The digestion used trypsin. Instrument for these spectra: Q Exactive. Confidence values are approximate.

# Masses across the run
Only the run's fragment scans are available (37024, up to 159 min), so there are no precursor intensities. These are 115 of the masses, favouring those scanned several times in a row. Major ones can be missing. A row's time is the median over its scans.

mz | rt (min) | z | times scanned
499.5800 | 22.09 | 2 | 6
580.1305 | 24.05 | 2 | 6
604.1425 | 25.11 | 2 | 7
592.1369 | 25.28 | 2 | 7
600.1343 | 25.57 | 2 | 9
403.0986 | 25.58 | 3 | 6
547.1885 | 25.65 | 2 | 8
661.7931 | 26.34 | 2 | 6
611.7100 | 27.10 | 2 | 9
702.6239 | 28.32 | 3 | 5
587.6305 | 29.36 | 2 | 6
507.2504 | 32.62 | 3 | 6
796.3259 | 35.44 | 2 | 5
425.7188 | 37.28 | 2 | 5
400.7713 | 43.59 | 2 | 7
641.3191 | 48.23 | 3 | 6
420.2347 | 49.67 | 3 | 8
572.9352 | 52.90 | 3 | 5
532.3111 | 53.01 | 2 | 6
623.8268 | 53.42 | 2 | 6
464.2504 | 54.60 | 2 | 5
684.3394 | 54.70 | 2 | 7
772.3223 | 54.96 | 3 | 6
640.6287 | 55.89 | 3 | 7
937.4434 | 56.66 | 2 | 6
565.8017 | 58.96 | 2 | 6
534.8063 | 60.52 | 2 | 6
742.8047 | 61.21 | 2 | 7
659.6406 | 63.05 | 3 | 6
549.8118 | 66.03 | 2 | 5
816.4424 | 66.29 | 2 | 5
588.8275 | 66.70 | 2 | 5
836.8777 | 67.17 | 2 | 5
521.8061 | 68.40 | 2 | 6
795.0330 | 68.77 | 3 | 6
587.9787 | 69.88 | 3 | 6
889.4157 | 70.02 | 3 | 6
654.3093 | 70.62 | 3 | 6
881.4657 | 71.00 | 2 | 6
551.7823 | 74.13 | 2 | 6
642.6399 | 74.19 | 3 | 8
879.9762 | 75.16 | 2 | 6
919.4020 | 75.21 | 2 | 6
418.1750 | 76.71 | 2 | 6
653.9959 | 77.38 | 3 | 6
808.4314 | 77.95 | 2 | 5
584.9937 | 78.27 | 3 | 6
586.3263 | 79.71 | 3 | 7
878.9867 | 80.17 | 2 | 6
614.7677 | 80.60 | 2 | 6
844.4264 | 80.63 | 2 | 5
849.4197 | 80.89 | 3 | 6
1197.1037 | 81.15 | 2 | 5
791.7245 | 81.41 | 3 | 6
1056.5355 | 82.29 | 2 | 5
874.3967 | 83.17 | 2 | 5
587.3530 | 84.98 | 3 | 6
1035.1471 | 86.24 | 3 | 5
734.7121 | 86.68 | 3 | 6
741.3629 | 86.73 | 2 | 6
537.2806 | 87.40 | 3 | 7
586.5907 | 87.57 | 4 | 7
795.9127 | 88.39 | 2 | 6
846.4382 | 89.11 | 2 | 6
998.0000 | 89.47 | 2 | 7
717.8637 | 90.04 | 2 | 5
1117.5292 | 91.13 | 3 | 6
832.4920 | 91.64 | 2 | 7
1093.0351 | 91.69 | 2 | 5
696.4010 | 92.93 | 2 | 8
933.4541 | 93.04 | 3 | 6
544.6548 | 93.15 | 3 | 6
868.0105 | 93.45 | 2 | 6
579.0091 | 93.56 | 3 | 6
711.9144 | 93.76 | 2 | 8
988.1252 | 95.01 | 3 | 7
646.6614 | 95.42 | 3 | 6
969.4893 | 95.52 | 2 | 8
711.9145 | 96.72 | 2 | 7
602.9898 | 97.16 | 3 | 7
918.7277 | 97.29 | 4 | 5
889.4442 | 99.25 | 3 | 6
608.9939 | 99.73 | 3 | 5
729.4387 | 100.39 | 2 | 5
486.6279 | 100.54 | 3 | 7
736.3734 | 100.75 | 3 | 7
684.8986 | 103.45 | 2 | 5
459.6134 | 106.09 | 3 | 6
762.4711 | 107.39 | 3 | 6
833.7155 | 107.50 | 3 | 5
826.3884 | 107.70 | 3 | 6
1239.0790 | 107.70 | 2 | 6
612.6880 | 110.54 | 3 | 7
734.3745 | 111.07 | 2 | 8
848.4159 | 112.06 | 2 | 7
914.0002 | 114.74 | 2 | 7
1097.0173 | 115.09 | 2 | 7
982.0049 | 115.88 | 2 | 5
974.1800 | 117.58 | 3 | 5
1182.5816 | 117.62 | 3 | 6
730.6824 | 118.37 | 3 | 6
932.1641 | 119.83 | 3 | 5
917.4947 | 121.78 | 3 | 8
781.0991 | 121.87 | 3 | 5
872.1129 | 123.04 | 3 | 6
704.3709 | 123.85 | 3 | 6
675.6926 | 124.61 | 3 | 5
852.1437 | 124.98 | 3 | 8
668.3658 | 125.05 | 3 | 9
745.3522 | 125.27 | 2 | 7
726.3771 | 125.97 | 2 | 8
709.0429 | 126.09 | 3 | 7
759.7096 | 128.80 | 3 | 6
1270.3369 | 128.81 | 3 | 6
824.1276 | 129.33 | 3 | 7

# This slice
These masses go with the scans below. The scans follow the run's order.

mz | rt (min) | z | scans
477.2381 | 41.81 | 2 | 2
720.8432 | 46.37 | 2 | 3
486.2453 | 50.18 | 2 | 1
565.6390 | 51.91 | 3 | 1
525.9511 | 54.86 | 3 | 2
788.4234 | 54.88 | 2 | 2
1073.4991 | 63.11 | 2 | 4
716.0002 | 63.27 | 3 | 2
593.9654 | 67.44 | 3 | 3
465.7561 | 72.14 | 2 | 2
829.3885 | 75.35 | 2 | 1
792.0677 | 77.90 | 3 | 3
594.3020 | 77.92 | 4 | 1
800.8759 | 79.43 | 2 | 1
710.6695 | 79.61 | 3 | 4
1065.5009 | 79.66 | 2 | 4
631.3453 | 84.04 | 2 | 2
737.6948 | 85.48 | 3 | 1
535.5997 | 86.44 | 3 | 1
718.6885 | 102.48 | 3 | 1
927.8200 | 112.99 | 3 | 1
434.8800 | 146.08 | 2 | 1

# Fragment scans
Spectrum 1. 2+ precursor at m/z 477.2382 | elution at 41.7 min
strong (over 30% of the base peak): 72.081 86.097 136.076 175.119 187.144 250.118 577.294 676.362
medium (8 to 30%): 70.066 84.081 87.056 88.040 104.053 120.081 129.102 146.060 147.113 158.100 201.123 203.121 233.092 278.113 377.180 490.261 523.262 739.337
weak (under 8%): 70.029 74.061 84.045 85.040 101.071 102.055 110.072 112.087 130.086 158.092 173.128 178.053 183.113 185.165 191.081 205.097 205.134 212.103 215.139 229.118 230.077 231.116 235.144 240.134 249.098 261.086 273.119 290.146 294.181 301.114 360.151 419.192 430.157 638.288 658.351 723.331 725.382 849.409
Call: NYVSLSDR 0.99
Ions assigned:
- V immonium, 72.081
- L/I immonium, 86.097
- a1, 87.056
- D immonium, 88.040
- R-NH3 immonium, 112.087
- Y immonium, 136.076
- y1-NH3, 158.092
- int. SL-CO, 173.128
- y1, 175.119
- int. SL-H2O, 183.113
- int. SL, 201.123
- a2, 250.118
- b2-NH3, 261.086
- y2-NH3, 273.119
- b2, 278.113
- y2, 290.146
- b3-NH3, 360.151
- b3, 377.180
- y4, 490.261
- b5, 577.294
- y6-H2O, 658.351
- y6, 676.362

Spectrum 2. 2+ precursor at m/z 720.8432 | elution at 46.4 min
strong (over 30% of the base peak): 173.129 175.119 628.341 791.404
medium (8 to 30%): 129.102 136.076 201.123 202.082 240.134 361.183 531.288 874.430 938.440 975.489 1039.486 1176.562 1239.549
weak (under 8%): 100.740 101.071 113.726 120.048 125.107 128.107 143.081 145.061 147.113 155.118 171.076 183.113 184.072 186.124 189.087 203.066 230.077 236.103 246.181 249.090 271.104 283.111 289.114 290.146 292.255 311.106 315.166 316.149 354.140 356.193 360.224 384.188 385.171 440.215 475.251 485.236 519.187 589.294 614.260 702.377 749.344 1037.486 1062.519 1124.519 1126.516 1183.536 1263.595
Call: LSGGSTM[Oxidation]YPGIADR 0.99
Ions assigned:
- Y immonium, 136.076
- int. SG, 145.061
- int. ST-H2O, 171.076
- a2, 173.129
- y1, 175.119
- b2-H2O, 183.113
- int. SGG-H2O, 184.072
- int. ST, 189.087
- b2, 201.123
- int. SGG, 202.082
- b3-H2O, 240.134
- int. TM[Oxidation], 249.090
- int. M[Oxidation]Y-CO, 283.111
- int. SGGS, 289.114
- y2, 290.146
- int. M[Oxidation]Y, 311.106
- b4, 315.166
- y3, 361.183
- b5-H2O, 384.188
- b6-H2O, 485.236
- y5, 531.288
- y6, 628.341
- b8-CH4SO, 749.344
- y7, 791.404
- y8, 938.440
- y9-CH4SO, 975.489
- y9, 1039.486
- y10-CH4SO, 1062.519
- y10, 1126.516
- y12-CH4SO, 1176.562
- y11, 1183.536
- y13-CH4SO, 1263.595

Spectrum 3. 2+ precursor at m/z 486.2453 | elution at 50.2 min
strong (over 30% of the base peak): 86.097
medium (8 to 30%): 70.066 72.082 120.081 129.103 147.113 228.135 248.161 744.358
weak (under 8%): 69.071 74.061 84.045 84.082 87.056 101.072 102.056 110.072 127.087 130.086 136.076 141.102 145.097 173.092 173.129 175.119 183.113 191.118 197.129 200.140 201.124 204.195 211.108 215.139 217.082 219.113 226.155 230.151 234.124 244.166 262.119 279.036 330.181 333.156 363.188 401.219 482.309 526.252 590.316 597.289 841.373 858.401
Call: INFAYDTK 0.99
Ions assigned:
- T immonium, 74.061
- K-NH3 immonium, 84.082
- L/I immonium, 86.097
- N immonium, 87.056
- F immonium, 120.081
- y1-H2O, 129.103
- y1-NH3, 130.086
- Y immonium, 136.076
- y1, 147.113
- int. FA-CO, 191.118
- a2, 200.140
- b2-NH3, 211.108
- int. DT, 217.082
- int. FA, 219.113
- b2, 228.135
- y2-H2O, 230.151
- int. NF-CO, 234.124
- y2, 248.161
- int. NF, 262.119
- int. NFA, 333.156
- y3, 363.188
- y4, 526.252
- y5, 597.289
- y6, 744.358
- y7-NH3, 841.373
- y7, 858.401

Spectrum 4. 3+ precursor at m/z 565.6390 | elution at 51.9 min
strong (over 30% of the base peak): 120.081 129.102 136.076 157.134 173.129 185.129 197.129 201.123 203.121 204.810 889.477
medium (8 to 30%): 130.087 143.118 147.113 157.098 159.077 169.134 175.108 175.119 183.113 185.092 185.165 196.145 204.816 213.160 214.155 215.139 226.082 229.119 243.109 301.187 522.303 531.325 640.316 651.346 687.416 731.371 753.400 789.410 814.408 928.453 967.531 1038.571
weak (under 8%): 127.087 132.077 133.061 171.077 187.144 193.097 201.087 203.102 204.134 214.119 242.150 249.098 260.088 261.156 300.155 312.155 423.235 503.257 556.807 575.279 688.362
Call: AIMVNQATILHNQNK 0.98
Ions assigned:
- y1-H2O, 129.102
- y1-NH3, 130.087
- y1, 147.113
- a2, 157.134
- b2, 185.129
- y2, 261.156
- y4, 503.257
- y5, 640.316
- y6, 753.400
- y8, 967.531
- y9, 1038.571

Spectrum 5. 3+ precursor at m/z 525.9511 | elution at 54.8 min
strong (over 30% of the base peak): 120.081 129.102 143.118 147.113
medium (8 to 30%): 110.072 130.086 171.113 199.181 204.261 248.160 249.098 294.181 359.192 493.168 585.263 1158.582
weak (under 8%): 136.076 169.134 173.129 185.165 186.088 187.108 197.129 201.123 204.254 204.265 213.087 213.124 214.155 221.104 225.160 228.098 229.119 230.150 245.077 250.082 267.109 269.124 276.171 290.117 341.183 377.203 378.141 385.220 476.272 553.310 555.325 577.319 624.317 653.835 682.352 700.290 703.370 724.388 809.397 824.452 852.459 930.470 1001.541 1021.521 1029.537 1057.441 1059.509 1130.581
Call: GLVERPAEFTVETK 0.99
Ions assigned:
- F immonium, 120.081
- y1-H2O, 129.102
- y1-NH3, 130.086
- a2, 143.118
- y1, 147.113
- b2, 171.113
- int. TV-CO, 173.129
- int. TV, 201.123
- int. VE, 229.119
- y2-H2O, 230.150
- y2, 248.160
- y3-H2O, 359.192
- y3, 377.203
- int. VER, 385.220
- y4, 476.272
- b5, 555.325
- y5, 577.319
- y11 2+, 653.835
- y12 2+, 703.370
- y6, 724.388
- b8, 852.459
- y9, 1021.521

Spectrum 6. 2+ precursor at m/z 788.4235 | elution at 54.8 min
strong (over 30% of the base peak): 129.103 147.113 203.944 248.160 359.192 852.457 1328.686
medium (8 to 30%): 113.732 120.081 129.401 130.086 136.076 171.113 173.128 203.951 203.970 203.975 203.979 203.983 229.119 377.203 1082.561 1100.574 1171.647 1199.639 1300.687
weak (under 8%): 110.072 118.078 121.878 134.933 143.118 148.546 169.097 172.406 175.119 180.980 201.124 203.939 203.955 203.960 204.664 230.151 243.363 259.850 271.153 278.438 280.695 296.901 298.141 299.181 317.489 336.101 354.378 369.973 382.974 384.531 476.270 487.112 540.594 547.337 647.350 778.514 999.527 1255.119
Same neutral mass as scan 5, at another charge and at about the same time. The peaks in common include that scan's b2, b8, y1, y2, y3 and y4.
Call: GLVERPAEFTVETK 0.99
Ions assigned:
- F immonium, 120.081
- y1-H2O, 129.103
- y1-NH3, 130.086
- a2, 143.118
- y1, 147.113
- int. PA, 169.097
- b2, 171.113
- int. TV-CO, 173.128
- int. TV, 201.124
- int. VE, 229.119
- y2-H2O, 230.151
- y2, 248.160
- int. PAE, 298.141
- y3-H2O, 359.192
- y3, 377.203
- y4, 476.270
- b8, 852.457
- b9, 999.527
- b10-H2O, 1082.561
- b10, 1100.574
- a11, 1171.647
- b11, 1199.639
- a12, 1300.687
- b12, 1328.686

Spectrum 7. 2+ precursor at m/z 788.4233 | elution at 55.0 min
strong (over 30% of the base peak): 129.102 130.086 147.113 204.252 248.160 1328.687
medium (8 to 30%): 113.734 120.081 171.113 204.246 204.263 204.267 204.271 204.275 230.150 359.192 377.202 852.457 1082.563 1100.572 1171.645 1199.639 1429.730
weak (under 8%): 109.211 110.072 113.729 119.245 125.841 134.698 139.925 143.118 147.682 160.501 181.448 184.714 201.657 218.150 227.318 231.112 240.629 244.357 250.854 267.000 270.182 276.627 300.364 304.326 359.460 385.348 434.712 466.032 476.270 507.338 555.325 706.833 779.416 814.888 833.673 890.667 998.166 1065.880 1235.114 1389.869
The same precursor as scan 6 and at about the same time. Recurring here: that scan's b8, b10, b11, b12, y1, y2, y3 and y4.
Call: GLVERPAEFTVETK 0.99
Ions assigned:
- F immonium, 120.081
- y1-H2O, 129.102
- y1-NH3, 130.086
- a2, 143.118
- y1, 147.113
- b2, 171.113
- y2-H2O, 230.150
- y2, 248.160
- b3, 270.182
- y3-H2O, 359.192
- y3, 377.202
- y4, 476.270
- b5, 555.325
- precursor-H2O 2+, 779.416
- b8, 852.457
- b10-H2O, 1082.563
- b10, 1100.572
- a11, 1171.645
- b11, 1199.639
- b12, 1328.687
- b13, 1429.730

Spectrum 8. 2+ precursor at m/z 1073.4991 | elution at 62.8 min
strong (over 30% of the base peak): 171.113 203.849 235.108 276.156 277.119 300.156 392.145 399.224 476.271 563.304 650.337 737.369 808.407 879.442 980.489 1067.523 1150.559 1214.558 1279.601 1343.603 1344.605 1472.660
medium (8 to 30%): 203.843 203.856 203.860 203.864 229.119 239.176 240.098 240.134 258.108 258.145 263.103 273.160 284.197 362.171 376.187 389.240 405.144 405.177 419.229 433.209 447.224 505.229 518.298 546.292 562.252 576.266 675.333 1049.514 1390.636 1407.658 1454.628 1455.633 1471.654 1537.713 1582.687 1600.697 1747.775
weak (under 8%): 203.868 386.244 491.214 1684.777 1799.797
Call: VALDFEQEM[Oxidation]STAASSSSLEK 0.99
Ions assigned:
- b2, 171.113
- int. LD, 229.119
- int. DF-CO, 235.108
- int. EQ-H2O, 240.098
- int. EQ, 258.108
- y2-H2O, 258.145
- int. DF, 263.103
- y2, 276.156
- int. FE, 277.119
- b3, 284.197
- int. ALD, 300.156
- int. LDF, 376.187
- y3, 389.240
- int. DFE, 392.145
- b4, 399.224
- int. QEM[Oxidation], 405.144
- int. FEQ, 405.177
- int. ALDF, 447.224
- y4, 476.271
- int. LDFE, 505.229
- a5, 518.298
- b5, 546.292
- y5, 563.304
- y6, 650.337
- b6, 675.333
- y7, 737.369
- y8, 808.407
- y9, 879.442
- y10, 980.489
- y11-H2O, 1049.514
- y11, 1067.523
- y12-CH4SO, 1150.559
- y12, 1214.558
- y13-CH4SO, 1279.601
- y13, 1343.603
- y13 isotope, 1344.605
- y14-CH4SO, 1407.658
- y14-NH3, 1454.628
- y14, 1471.654
- y14 isotope, 1472.660
- y15-H2O, 1582.687
- y15, 1600.697
- y16, 1747.775

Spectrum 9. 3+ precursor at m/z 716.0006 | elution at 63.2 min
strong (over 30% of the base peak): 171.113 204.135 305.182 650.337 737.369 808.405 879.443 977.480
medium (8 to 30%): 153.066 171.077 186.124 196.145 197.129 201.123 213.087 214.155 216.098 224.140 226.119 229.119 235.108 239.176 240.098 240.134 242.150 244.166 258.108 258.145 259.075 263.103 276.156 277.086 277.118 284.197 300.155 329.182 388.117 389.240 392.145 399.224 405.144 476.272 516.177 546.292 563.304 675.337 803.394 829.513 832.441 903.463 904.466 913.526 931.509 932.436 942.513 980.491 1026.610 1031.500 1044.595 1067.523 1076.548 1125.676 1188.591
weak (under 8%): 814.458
The same neutral mass as scan 8, in a different charge state and at about the same time. The peaks in common include scan 8's y4, y5, y6, y7, y8, y9, y10 and y11.
Call: VALDFEQEM[Oxidation]STAASSSSLEK 0.99
Ions assigned:
- b2, 171.113
- int. SL, 201.123
- int. LD, 229.119
- int. DF-CO, 235.108
- int. EQ-H2O, 240.098
- int. EQ, 258.108
- y2-H2O, 258.145
- int. EM[Oxidation]-H2O, 259.075
- int. DF, 263.103
- y2, 276.156
- int. EM[Oxidation], 277.086
- int. FE, 277.118
- b3, 284.197
- int. ALD, 300.155
- y3, 389.240
- int. DFE, 392.145
- b4, 399.224
- int. QEM[Oxidation], 405.144
- y4, 476.272
- b5, 546.292
- y5, 563.304
- y6, 650.337
- b6, 675.337
- y7, 737.369
- b7, 803.394
- y8, 808.405
- y9, 879.443
- b8, 932.436
- y10, 980.491
- y11, 1067.523

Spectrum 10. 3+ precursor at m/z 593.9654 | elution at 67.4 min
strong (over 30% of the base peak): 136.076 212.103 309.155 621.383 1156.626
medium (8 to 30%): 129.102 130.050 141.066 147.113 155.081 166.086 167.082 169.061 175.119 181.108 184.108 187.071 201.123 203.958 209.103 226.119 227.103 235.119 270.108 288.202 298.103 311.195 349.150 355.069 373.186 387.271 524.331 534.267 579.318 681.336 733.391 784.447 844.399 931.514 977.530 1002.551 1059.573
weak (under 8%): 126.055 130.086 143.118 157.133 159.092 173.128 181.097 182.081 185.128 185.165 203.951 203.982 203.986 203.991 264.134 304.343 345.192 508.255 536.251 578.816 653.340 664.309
Call: EGEPPNPGAFYPHVLR 0.99
Ions assigned:
- Y immonium, 136.076
- int. PG, 155.081
- b2-H2O, 169.061
- y1, 175.119
- int. PN-CO, 184.108
- b2, 187.071
- int. PN, 212.103
- int. PGA, 226.119
- int. EP, 227.103
- int. PH, 235.119
- y2, 288.202
- b3-H2O, 298.103
- int. PPN, 309.155
- y5 2+, 311.195
- int. PGAF, 373.186
- y3, 387.271
- y4, 524.331
- int. PPNPGA, 534.267
- int. PGAFY, 536.251
- y10 2+, 578.816
- y10 2+ isotope, 579.318
- y5, 621.383
- y6, 784.447
- y7, 931.514
- y8, 1002.551
- y9, 1059.573
- y10, 1156.626

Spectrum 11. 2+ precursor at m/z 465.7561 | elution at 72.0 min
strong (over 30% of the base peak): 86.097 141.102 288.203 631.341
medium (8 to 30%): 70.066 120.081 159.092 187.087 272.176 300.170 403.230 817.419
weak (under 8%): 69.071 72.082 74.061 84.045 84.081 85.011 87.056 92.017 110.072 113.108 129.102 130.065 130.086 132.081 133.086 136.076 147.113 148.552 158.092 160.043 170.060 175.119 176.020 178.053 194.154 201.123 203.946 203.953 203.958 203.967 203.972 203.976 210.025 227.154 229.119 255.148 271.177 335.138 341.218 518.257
Call: IWIDDLR 0.95
Ions assigned:
- L/I immonium, 86.097
- y1-NH3, 158.092
- W immonium, 159.092
- y1, 175.119
- int. ID-CO, 201.123
- int. ID, 229.119
- y2-NH3, 271.177
- a2, 272.176
- y2, 288.203
- b2, 300.170
- y3, 403.230
- y4, 518.257
- y5, 631.341
- y6, 817.419

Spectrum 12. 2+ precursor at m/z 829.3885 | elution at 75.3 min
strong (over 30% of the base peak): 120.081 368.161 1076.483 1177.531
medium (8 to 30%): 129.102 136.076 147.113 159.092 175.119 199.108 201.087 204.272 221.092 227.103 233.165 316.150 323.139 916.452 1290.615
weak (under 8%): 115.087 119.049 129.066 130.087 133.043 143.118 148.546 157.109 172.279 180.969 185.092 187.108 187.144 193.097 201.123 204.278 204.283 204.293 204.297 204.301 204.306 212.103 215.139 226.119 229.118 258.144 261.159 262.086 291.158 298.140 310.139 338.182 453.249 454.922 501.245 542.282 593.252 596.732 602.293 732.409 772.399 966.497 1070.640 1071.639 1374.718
Call: YGFITC[Carbamidomethyl]SGGLTYYR 0.99
Ions assigned:
- F immonium, 120.081
- C(cam) immonium, 133.043
- Y immonium, 136.076
- y1-H2O, 157.109
- y1, 175.119
- int. IT-CO, 187.144
- a2, 193.097
- int. IT, 215.139
- b2, 221.092
- int. FI-CO, 233.165
- int. FI, 261.159
- int. TC[Carbamidomethyl], 262.086
- y2, 338.182
- b3, 368.161
- y3, 501.245
- y4, 602.293
- y6, 772.399
- y8, 916.452
- y9, 1076.483
- y10, 1177.531
- y11, 1290.615

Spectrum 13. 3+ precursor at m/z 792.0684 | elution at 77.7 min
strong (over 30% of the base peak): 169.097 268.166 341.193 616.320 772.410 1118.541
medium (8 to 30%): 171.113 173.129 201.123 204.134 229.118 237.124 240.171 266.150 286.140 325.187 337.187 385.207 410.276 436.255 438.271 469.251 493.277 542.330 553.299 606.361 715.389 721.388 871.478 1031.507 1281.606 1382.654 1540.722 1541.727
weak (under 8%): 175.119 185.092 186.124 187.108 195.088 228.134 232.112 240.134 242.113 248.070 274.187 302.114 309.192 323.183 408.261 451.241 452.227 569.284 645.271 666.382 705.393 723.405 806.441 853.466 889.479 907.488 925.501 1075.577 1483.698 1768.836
Call: PAPAVGIDLGTTYSC[Carbamidomethyl]VGVFQHGK 0.99
Ions assigned:
- b2, 169.097
- int. AV, 171.113
- y2-H2O, 186.124
- y2-NH3, 187.108
- int. HG, 195.088
- int. ID-CO, 201.123
- y2, 204.134
- int. AVG, 228.134
- int. ID, 229.118
- int. APA, 240.134
- int. SC[Carbamidomethyl], 248.070
- b3, 266.150
- int. PAV, 268.166
- int. GID, 286.140
- a4, 309.192
- y3-H2O, 323.183
- int. PAVG, 325.187
- b4, 337.187
- y3, 341.193
- int. VGID, 385.207
- a5, 408.261
- b5, 436.255
- int. PAVGI, 438.271
- y4-H2O, 451.241
- y4-NH3, 452.227
- y4, 469.251
- b6, 493.277
- int. PAVGID, 553.299
- b7, 606.361
- y5, 616.320
- y6, 715.389
- b8, 721.388
- y7, 772.410
- y8, 871.478
- y9, 1031.507
- b12-H2O, 1075.577
- y10, 1118.541
- y11, 1281.606
- y12, 1382.654
- y13, 1483.698
- y14, 1540.722
- y14 isotope, 1541.727
- y16, 1768.836

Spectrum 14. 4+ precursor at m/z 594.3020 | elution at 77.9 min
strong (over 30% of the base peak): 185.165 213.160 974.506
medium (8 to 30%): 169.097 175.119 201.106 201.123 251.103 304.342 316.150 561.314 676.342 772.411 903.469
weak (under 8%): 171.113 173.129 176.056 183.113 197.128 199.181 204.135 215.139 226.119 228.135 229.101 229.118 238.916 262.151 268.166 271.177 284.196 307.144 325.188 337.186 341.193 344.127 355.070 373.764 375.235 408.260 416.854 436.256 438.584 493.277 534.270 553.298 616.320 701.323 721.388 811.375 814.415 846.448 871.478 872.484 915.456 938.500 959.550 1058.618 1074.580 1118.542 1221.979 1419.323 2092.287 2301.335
The same neutral mass as scan 13, at another charge and at about the same time. Recurring here: scan 13's b6, b8, y2, y3, y5, y7, y8 and y10.
Call: PAPAVGIDLGTTYSC[Carbamidomethyl]VGVFQHGK 0.90
Ions assigned:
- b2, 169.097
- y2, 204.135
- b4, 337.186
- y3, 341.193
- a5, 408.260
- b5, 436.256
- b6, 493.277
- y5, 616.320
- b8, 721.388
- y7, 772.411
- y8, 871.478
- y8 isotope, 872.484
- y10, 1118.542

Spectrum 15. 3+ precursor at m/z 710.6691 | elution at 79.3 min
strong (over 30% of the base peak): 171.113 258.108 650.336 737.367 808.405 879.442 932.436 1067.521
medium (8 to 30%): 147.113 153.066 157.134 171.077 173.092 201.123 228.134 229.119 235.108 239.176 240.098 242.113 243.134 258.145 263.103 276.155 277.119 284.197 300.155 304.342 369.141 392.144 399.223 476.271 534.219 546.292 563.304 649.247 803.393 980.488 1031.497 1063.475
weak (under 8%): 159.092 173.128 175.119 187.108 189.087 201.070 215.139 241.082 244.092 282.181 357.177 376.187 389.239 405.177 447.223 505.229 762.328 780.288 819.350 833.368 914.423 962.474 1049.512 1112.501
Against scan 9, the neutral mass is about 15.99 Da lighter. Shared peaks include scan 9's y4, y5, y6, y7, y8, y9, y10 and y11.
Call: VALDFEQEMSTAASSSSLEK 0.99
Ions assigned:
- y1, 147.113
- int. ST-H2O, 171.077
- b2, 171.113
- int. TA, 173.092
- int. SL-CO, 173.128
- int. ST, 189.087
- int. SL, 201.123
- int. LE-CO, 215.139
- int. LD, 229.119
- int. DF-CO, 235.108
- int. EQ-H2O, 240.098
- int. LE, 243.134
- int. EQ, 258.108
- y2-H2O, 258.145
- int. DF, 263.103
- y2, 276.155
- int. FE, 277.119
- b3, 284.197
- int. ALD, 300.155
- int. LDF, 376.187
- y3, 389.239
- int. DFE, 392.144
- b4, 399.223
- int. FEQ, 405.177
- int. ALDF, 447.223
- y4, 476.271
- int. LDFE, 505.229
- int. FEQE, 534.219
- b5, 546.292
- y5, 563.304
- y6, 650.336
- y7, 737.367
- b7, 803.393
- y8, 808.405
- y9, 879.442
- b8-H2O, 914.423
- b8, 932.436
- y10-H2O, 962.474
- y10, 980.488
- y11-H2O, 1049.512
- b9, 1063.475
- y11, 1067.521

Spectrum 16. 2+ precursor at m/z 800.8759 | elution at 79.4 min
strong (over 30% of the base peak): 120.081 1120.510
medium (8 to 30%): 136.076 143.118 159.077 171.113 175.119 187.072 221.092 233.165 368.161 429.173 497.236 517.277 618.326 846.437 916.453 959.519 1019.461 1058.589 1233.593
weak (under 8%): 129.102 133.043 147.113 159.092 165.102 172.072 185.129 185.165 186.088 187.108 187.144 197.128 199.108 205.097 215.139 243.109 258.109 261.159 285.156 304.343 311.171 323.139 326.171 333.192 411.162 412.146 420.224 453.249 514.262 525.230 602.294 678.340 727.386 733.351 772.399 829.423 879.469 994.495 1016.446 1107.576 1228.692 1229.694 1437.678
Relative to scan 12, this peptide measures about 57.03 Da lighter. Recurring here: scan 12's b2, b3, y1, y4, y6 and y8. Moved by the same mass: that scan's y9 to 1019.461, y10 to 1120.510, y11 to 1233.593.
Call: YGFITCSGGLTYYR 0.99
Ions assigned:
- F immonium, 120.081
- Y immonium, 136.076
- int. GL-CO, 143.118
- int. GL, 171.113
- y1, 175.119
- int. IT-CO, 187.144
- int. IT-H2O, 197.128
- int. GF, 205.097
- int. IT, 215.139
- b2, 221.092
- int. FI-CO, 233.165
- int. FI, 261.159
- b3, 368.161
- y4, 602.294
- y6, 772.399
- y7, 829.423
- y8, 916.453
- y9, 1019.461
- y10, 1120.510
- y11, 1233.593
- y13, 1437.678

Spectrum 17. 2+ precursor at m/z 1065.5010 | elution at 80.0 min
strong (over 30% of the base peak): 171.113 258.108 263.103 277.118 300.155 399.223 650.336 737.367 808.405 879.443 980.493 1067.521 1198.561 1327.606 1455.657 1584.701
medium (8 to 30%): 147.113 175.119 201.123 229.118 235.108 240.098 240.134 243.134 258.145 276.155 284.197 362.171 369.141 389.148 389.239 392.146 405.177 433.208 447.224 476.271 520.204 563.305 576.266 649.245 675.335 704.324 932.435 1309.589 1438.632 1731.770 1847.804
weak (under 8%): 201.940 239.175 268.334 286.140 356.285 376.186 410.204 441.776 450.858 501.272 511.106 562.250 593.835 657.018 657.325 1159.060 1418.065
Same neutral mass as scan 15, at another charge. Shared peaks include scan 15's y4, y5, y6, y7, y8, y9, y10 and y11.
Call: VALDFEQEMSTAASSSSLEK 0.99
Ions assigned:
- y1, 147.113
- b2, 171.113
- int. SL, 201.123
- int. LD, 229.118
- int. DF-CO, 235.108
- int. EQ-H2O, 240.098
- int. LE, 243.134
- int. EQ, 258.108
- y2-H2O, 258.145
- int. DF, 263.103
- y2, 276.155
- int. FE, 277.118
- b3, 284.197
- int. ALD, 300.155
- int. LDF, 376.186
- int. QEM, 389.148
- y3, 389.239
- int. DFE, 392.146
- b4, 399.223
- int. FEQ, 405.177
- int. ALDF, 447.224
- y4, 476.271
- int. DFEQ, 520.204
- y5, 563.305
- y6, 650.336
- b6-H2O, 657.325
- b6, 675.335
- y7, 737.367
- y8, 808.405
- y9, 879.443
- b8, 932.435
- y10, 980.493
- y11, 1067.521
- y12, 1198.561
- y13-H2O, 1309.589
- y13, 1327.606
- y14-NH3, 1438.632
- y14, 1455.657
- y15, 1584.701
- y16, 1731.770

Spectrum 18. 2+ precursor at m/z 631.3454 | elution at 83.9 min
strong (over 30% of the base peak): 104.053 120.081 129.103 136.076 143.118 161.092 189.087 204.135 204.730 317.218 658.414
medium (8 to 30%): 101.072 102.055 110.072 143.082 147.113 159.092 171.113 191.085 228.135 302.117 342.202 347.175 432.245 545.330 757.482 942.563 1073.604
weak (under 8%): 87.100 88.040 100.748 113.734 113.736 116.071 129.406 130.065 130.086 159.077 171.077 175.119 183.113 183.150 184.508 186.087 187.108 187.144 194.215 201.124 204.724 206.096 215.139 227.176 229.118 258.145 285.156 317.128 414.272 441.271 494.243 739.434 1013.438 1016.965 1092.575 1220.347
Call: TSMGQVLLDLGK 0.99
Ions assigned:
- D immonium, 88.040
- Q immonium, 101.072
- M immonium, 104.053
- y1-H2O, 129.103
- y1-NH3, 130.086
- int. LG-CO, 143.118
- y1, 147.113
- a2, 161.092
- b2-H2O, 171.077
- int. LG, 171.113
- int. GQ, 186.087
- y2-NH3, 187.108
- b2, 189.087
- int. LD-CO, 201.124
- y2, 204.135
- int. LL, 227.176
- int. QV, 228.135
- int. LD, 229.118
- int. GQV, 285.156
- b3-H2O, 302.117
- int. MGQ, 317.128
- y3, 317.218
- int. LLD, 342.202
- y4, 432.245
- int. VLLD, 441.271
- y5, 545.330
- y6, 658.414
- y7, 757.482
- y9, 942.563
- y10, 1073.604

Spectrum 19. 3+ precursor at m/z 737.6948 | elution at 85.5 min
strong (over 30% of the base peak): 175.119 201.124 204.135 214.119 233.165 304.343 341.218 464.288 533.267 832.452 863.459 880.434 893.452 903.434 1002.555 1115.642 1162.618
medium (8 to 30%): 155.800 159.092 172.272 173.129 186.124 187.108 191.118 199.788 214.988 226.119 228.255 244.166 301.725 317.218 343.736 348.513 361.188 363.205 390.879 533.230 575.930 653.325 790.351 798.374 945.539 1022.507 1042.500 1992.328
Call: IQGQNQEMLFAAC[Carbamidomethyl]QQFLGK 0.90
Ions assigned:
- y2-H2O, 186.124
- y2-NH3, 187.108
- y2, 204.135
- y3, 317.218
- y4, 464.288
- b7, 798.374
- y7, 880.434
- y9, 1022.507
- b9, 1042.500

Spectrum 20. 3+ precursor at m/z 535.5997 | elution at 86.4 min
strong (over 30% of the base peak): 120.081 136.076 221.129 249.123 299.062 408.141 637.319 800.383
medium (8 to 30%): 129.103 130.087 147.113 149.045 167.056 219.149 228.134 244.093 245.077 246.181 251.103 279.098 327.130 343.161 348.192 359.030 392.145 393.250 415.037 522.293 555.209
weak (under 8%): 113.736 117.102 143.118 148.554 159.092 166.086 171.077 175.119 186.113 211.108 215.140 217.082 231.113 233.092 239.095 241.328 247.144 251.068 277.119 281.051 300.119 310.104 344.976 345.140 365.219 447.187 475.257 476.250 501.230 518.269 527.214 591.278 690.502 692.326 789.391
Call: TFVQDTIYDEFVK 0.99
Ions assigned:
- F immonium, 120.081
- y1-H2O, 129.103
- y1-NH3, 130.087
- Y immonium, 136.076
- y1, 147.113
- int. TI, 215.140
- int. DT, 217.082
- int. FV-CO, 219.149
- a2, 221.129
- int. VQ, 228.134
- b2-H2O, 231.113
- int. QD, 244.093
- int. DE, 245.077
- y2, 246.181
- int. FV, 247.144
- b2, 249.123
- int. YD-CO, 251.103
- int. EF, 277.119
- int. YD, 279.098
- int. QDT-H2O, 327.130
- int. VQD, 343.161
- int. QDT, 345.140
- b3, 348.192
- int. DEF, 392.145
- y3, 393.250
- int. YDE, 408.141
- b4, 476.250
- y4, 522.293
- int. YDEF, 555.209
- b5, 591.278
- y5, 637.319
- b6, 692.326
- y6, 800.383

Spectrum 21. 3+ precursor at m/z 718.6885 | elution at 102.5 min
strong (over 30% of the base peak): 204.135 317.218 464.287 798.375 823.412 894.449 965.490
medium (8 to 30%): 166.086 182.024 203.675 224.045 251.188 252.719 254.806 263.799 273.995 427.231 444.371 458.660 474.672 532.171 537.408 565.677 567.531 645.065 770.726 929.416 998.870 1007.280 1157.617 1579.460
Relative to scan 19, this peptide measures about 57.02 Da lighter. Shared peaks include scan 19's b7, y2, y3 and y4. Shifted by that mass: scan 19's y7 to 823.412, y9 to 965.490.
Call: IQGQNQEMLFAACQQFLGK 0.99
Ions assigned:
- y2, 204.135
- y3, 317.218
- b4, 427.231
- y4, 464.287
- b7, 798.375
- y7, 823.412
- y8, 894.449
- b8, 929.416
- y9, 965.490

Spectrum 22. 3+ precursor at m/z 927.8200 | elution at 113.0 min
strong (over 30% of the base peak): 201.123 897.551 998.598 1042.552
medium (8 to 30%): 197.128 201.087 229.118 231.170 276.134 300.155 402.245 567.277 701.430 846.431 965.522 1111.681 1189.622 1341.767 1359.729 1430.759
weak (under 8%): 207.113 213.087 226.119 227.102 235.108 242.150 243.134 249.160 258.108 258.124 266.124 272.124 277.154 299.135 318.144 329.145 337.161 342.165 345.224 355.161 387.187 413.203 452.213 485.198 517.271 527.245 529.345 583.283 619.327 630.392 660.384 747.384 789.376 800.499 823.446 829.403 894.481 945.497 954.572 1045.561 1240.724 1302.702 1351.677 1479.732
Call: GHAAPILYAAWAEAGLFPVSELDNLR 0.99
Ions assigned:
- int. AGL, 242.150
- int. EAG, 258.108
- b3, 266.124
- int. AEA, 272.124
- int. AEAG, 329.145
- b4, 337.161
- y3, 402.245
- int. PVSE, 413.203
- y4, 517.271
- b7, 660.384
- b8, 823.446
- y7-NH3, 829.403
- y7, 846.431
- b9, 894.481
- y8, 945.497
- b10, 965.522
- y9, 1042.552
- y10, 1189.622
- y11, 1302.702
- b13, 1351.677
- y12, 1359.729
- y13, 1430.759
- b15, 1479.732

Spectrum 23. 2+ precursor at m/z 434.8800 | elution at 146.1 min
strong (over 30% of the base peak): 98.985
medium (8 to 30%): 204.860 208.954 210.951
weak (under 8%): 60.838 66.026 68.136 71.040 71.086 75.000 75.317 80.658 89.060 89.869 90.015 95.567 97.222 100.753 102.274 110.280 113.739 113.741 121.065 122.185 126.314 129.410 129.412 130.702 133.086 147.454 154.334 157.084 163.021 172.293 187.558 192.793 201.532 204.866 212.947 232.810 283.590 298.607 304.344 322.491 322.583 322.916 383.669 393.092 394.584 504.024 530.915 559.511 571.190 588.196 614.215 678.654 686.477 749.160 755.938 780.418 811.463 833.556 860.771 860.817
Call: none found

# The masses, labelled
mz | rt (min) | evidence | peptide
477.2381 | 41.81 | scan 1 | NYVSLSDR
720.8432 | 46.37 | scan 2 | LSGGSTM[Oxidation]YPGIADR
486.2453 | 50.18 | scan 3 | INFAYDTK
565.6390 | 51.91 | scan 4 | AIMVNQATILHNQNK
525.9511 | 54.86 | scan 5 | GLVERPAEFTVETK
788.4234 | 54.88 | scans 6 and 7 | GLVERPAEFTVETK
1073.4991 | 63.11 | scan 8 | VALDFEQEM[Oxidation]STAASSSSLEK
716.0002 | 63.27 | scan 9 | VALDFEQEM[Oxidation]STAASSSSLEK
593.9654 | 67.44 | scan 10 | EGEPPNPGAFYPHVLR
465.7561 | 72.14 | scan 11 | IWIDDLR
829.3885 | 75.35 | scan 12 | YGFITC[Carbamidomethyl]SGGLTYYR
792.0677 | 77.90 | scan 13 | PAPAVGIDLGTTYSC[Carbamidomethyl]VGVFQHGK
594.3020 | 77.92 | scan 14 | PAPAVGIDLGTTYSC[Carbamidomethyl]VGVFQHGK
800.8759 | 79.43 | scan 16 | YGFITCSGGLTYYR
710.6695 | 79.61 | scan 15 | VALDFEQEMSTAASSSSLEK
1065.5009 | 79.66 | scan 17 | VALDFEQEMSTAASSSSLEK
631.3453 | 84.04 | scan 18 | TSMGQVLLDLGK
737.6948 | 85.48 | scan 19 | IQGQNQEMLFAAC[Carbamidomethyl]QQFLGK
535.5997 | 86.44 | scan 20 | TFVQDTIYDEFVK
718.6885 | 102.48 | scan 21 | IQGQNQEMLFAACQQFLGK
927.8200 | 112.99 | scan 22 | GHAAPILYAAWAEAGLFPVSELDNLR
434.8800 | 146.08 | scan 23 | not assigned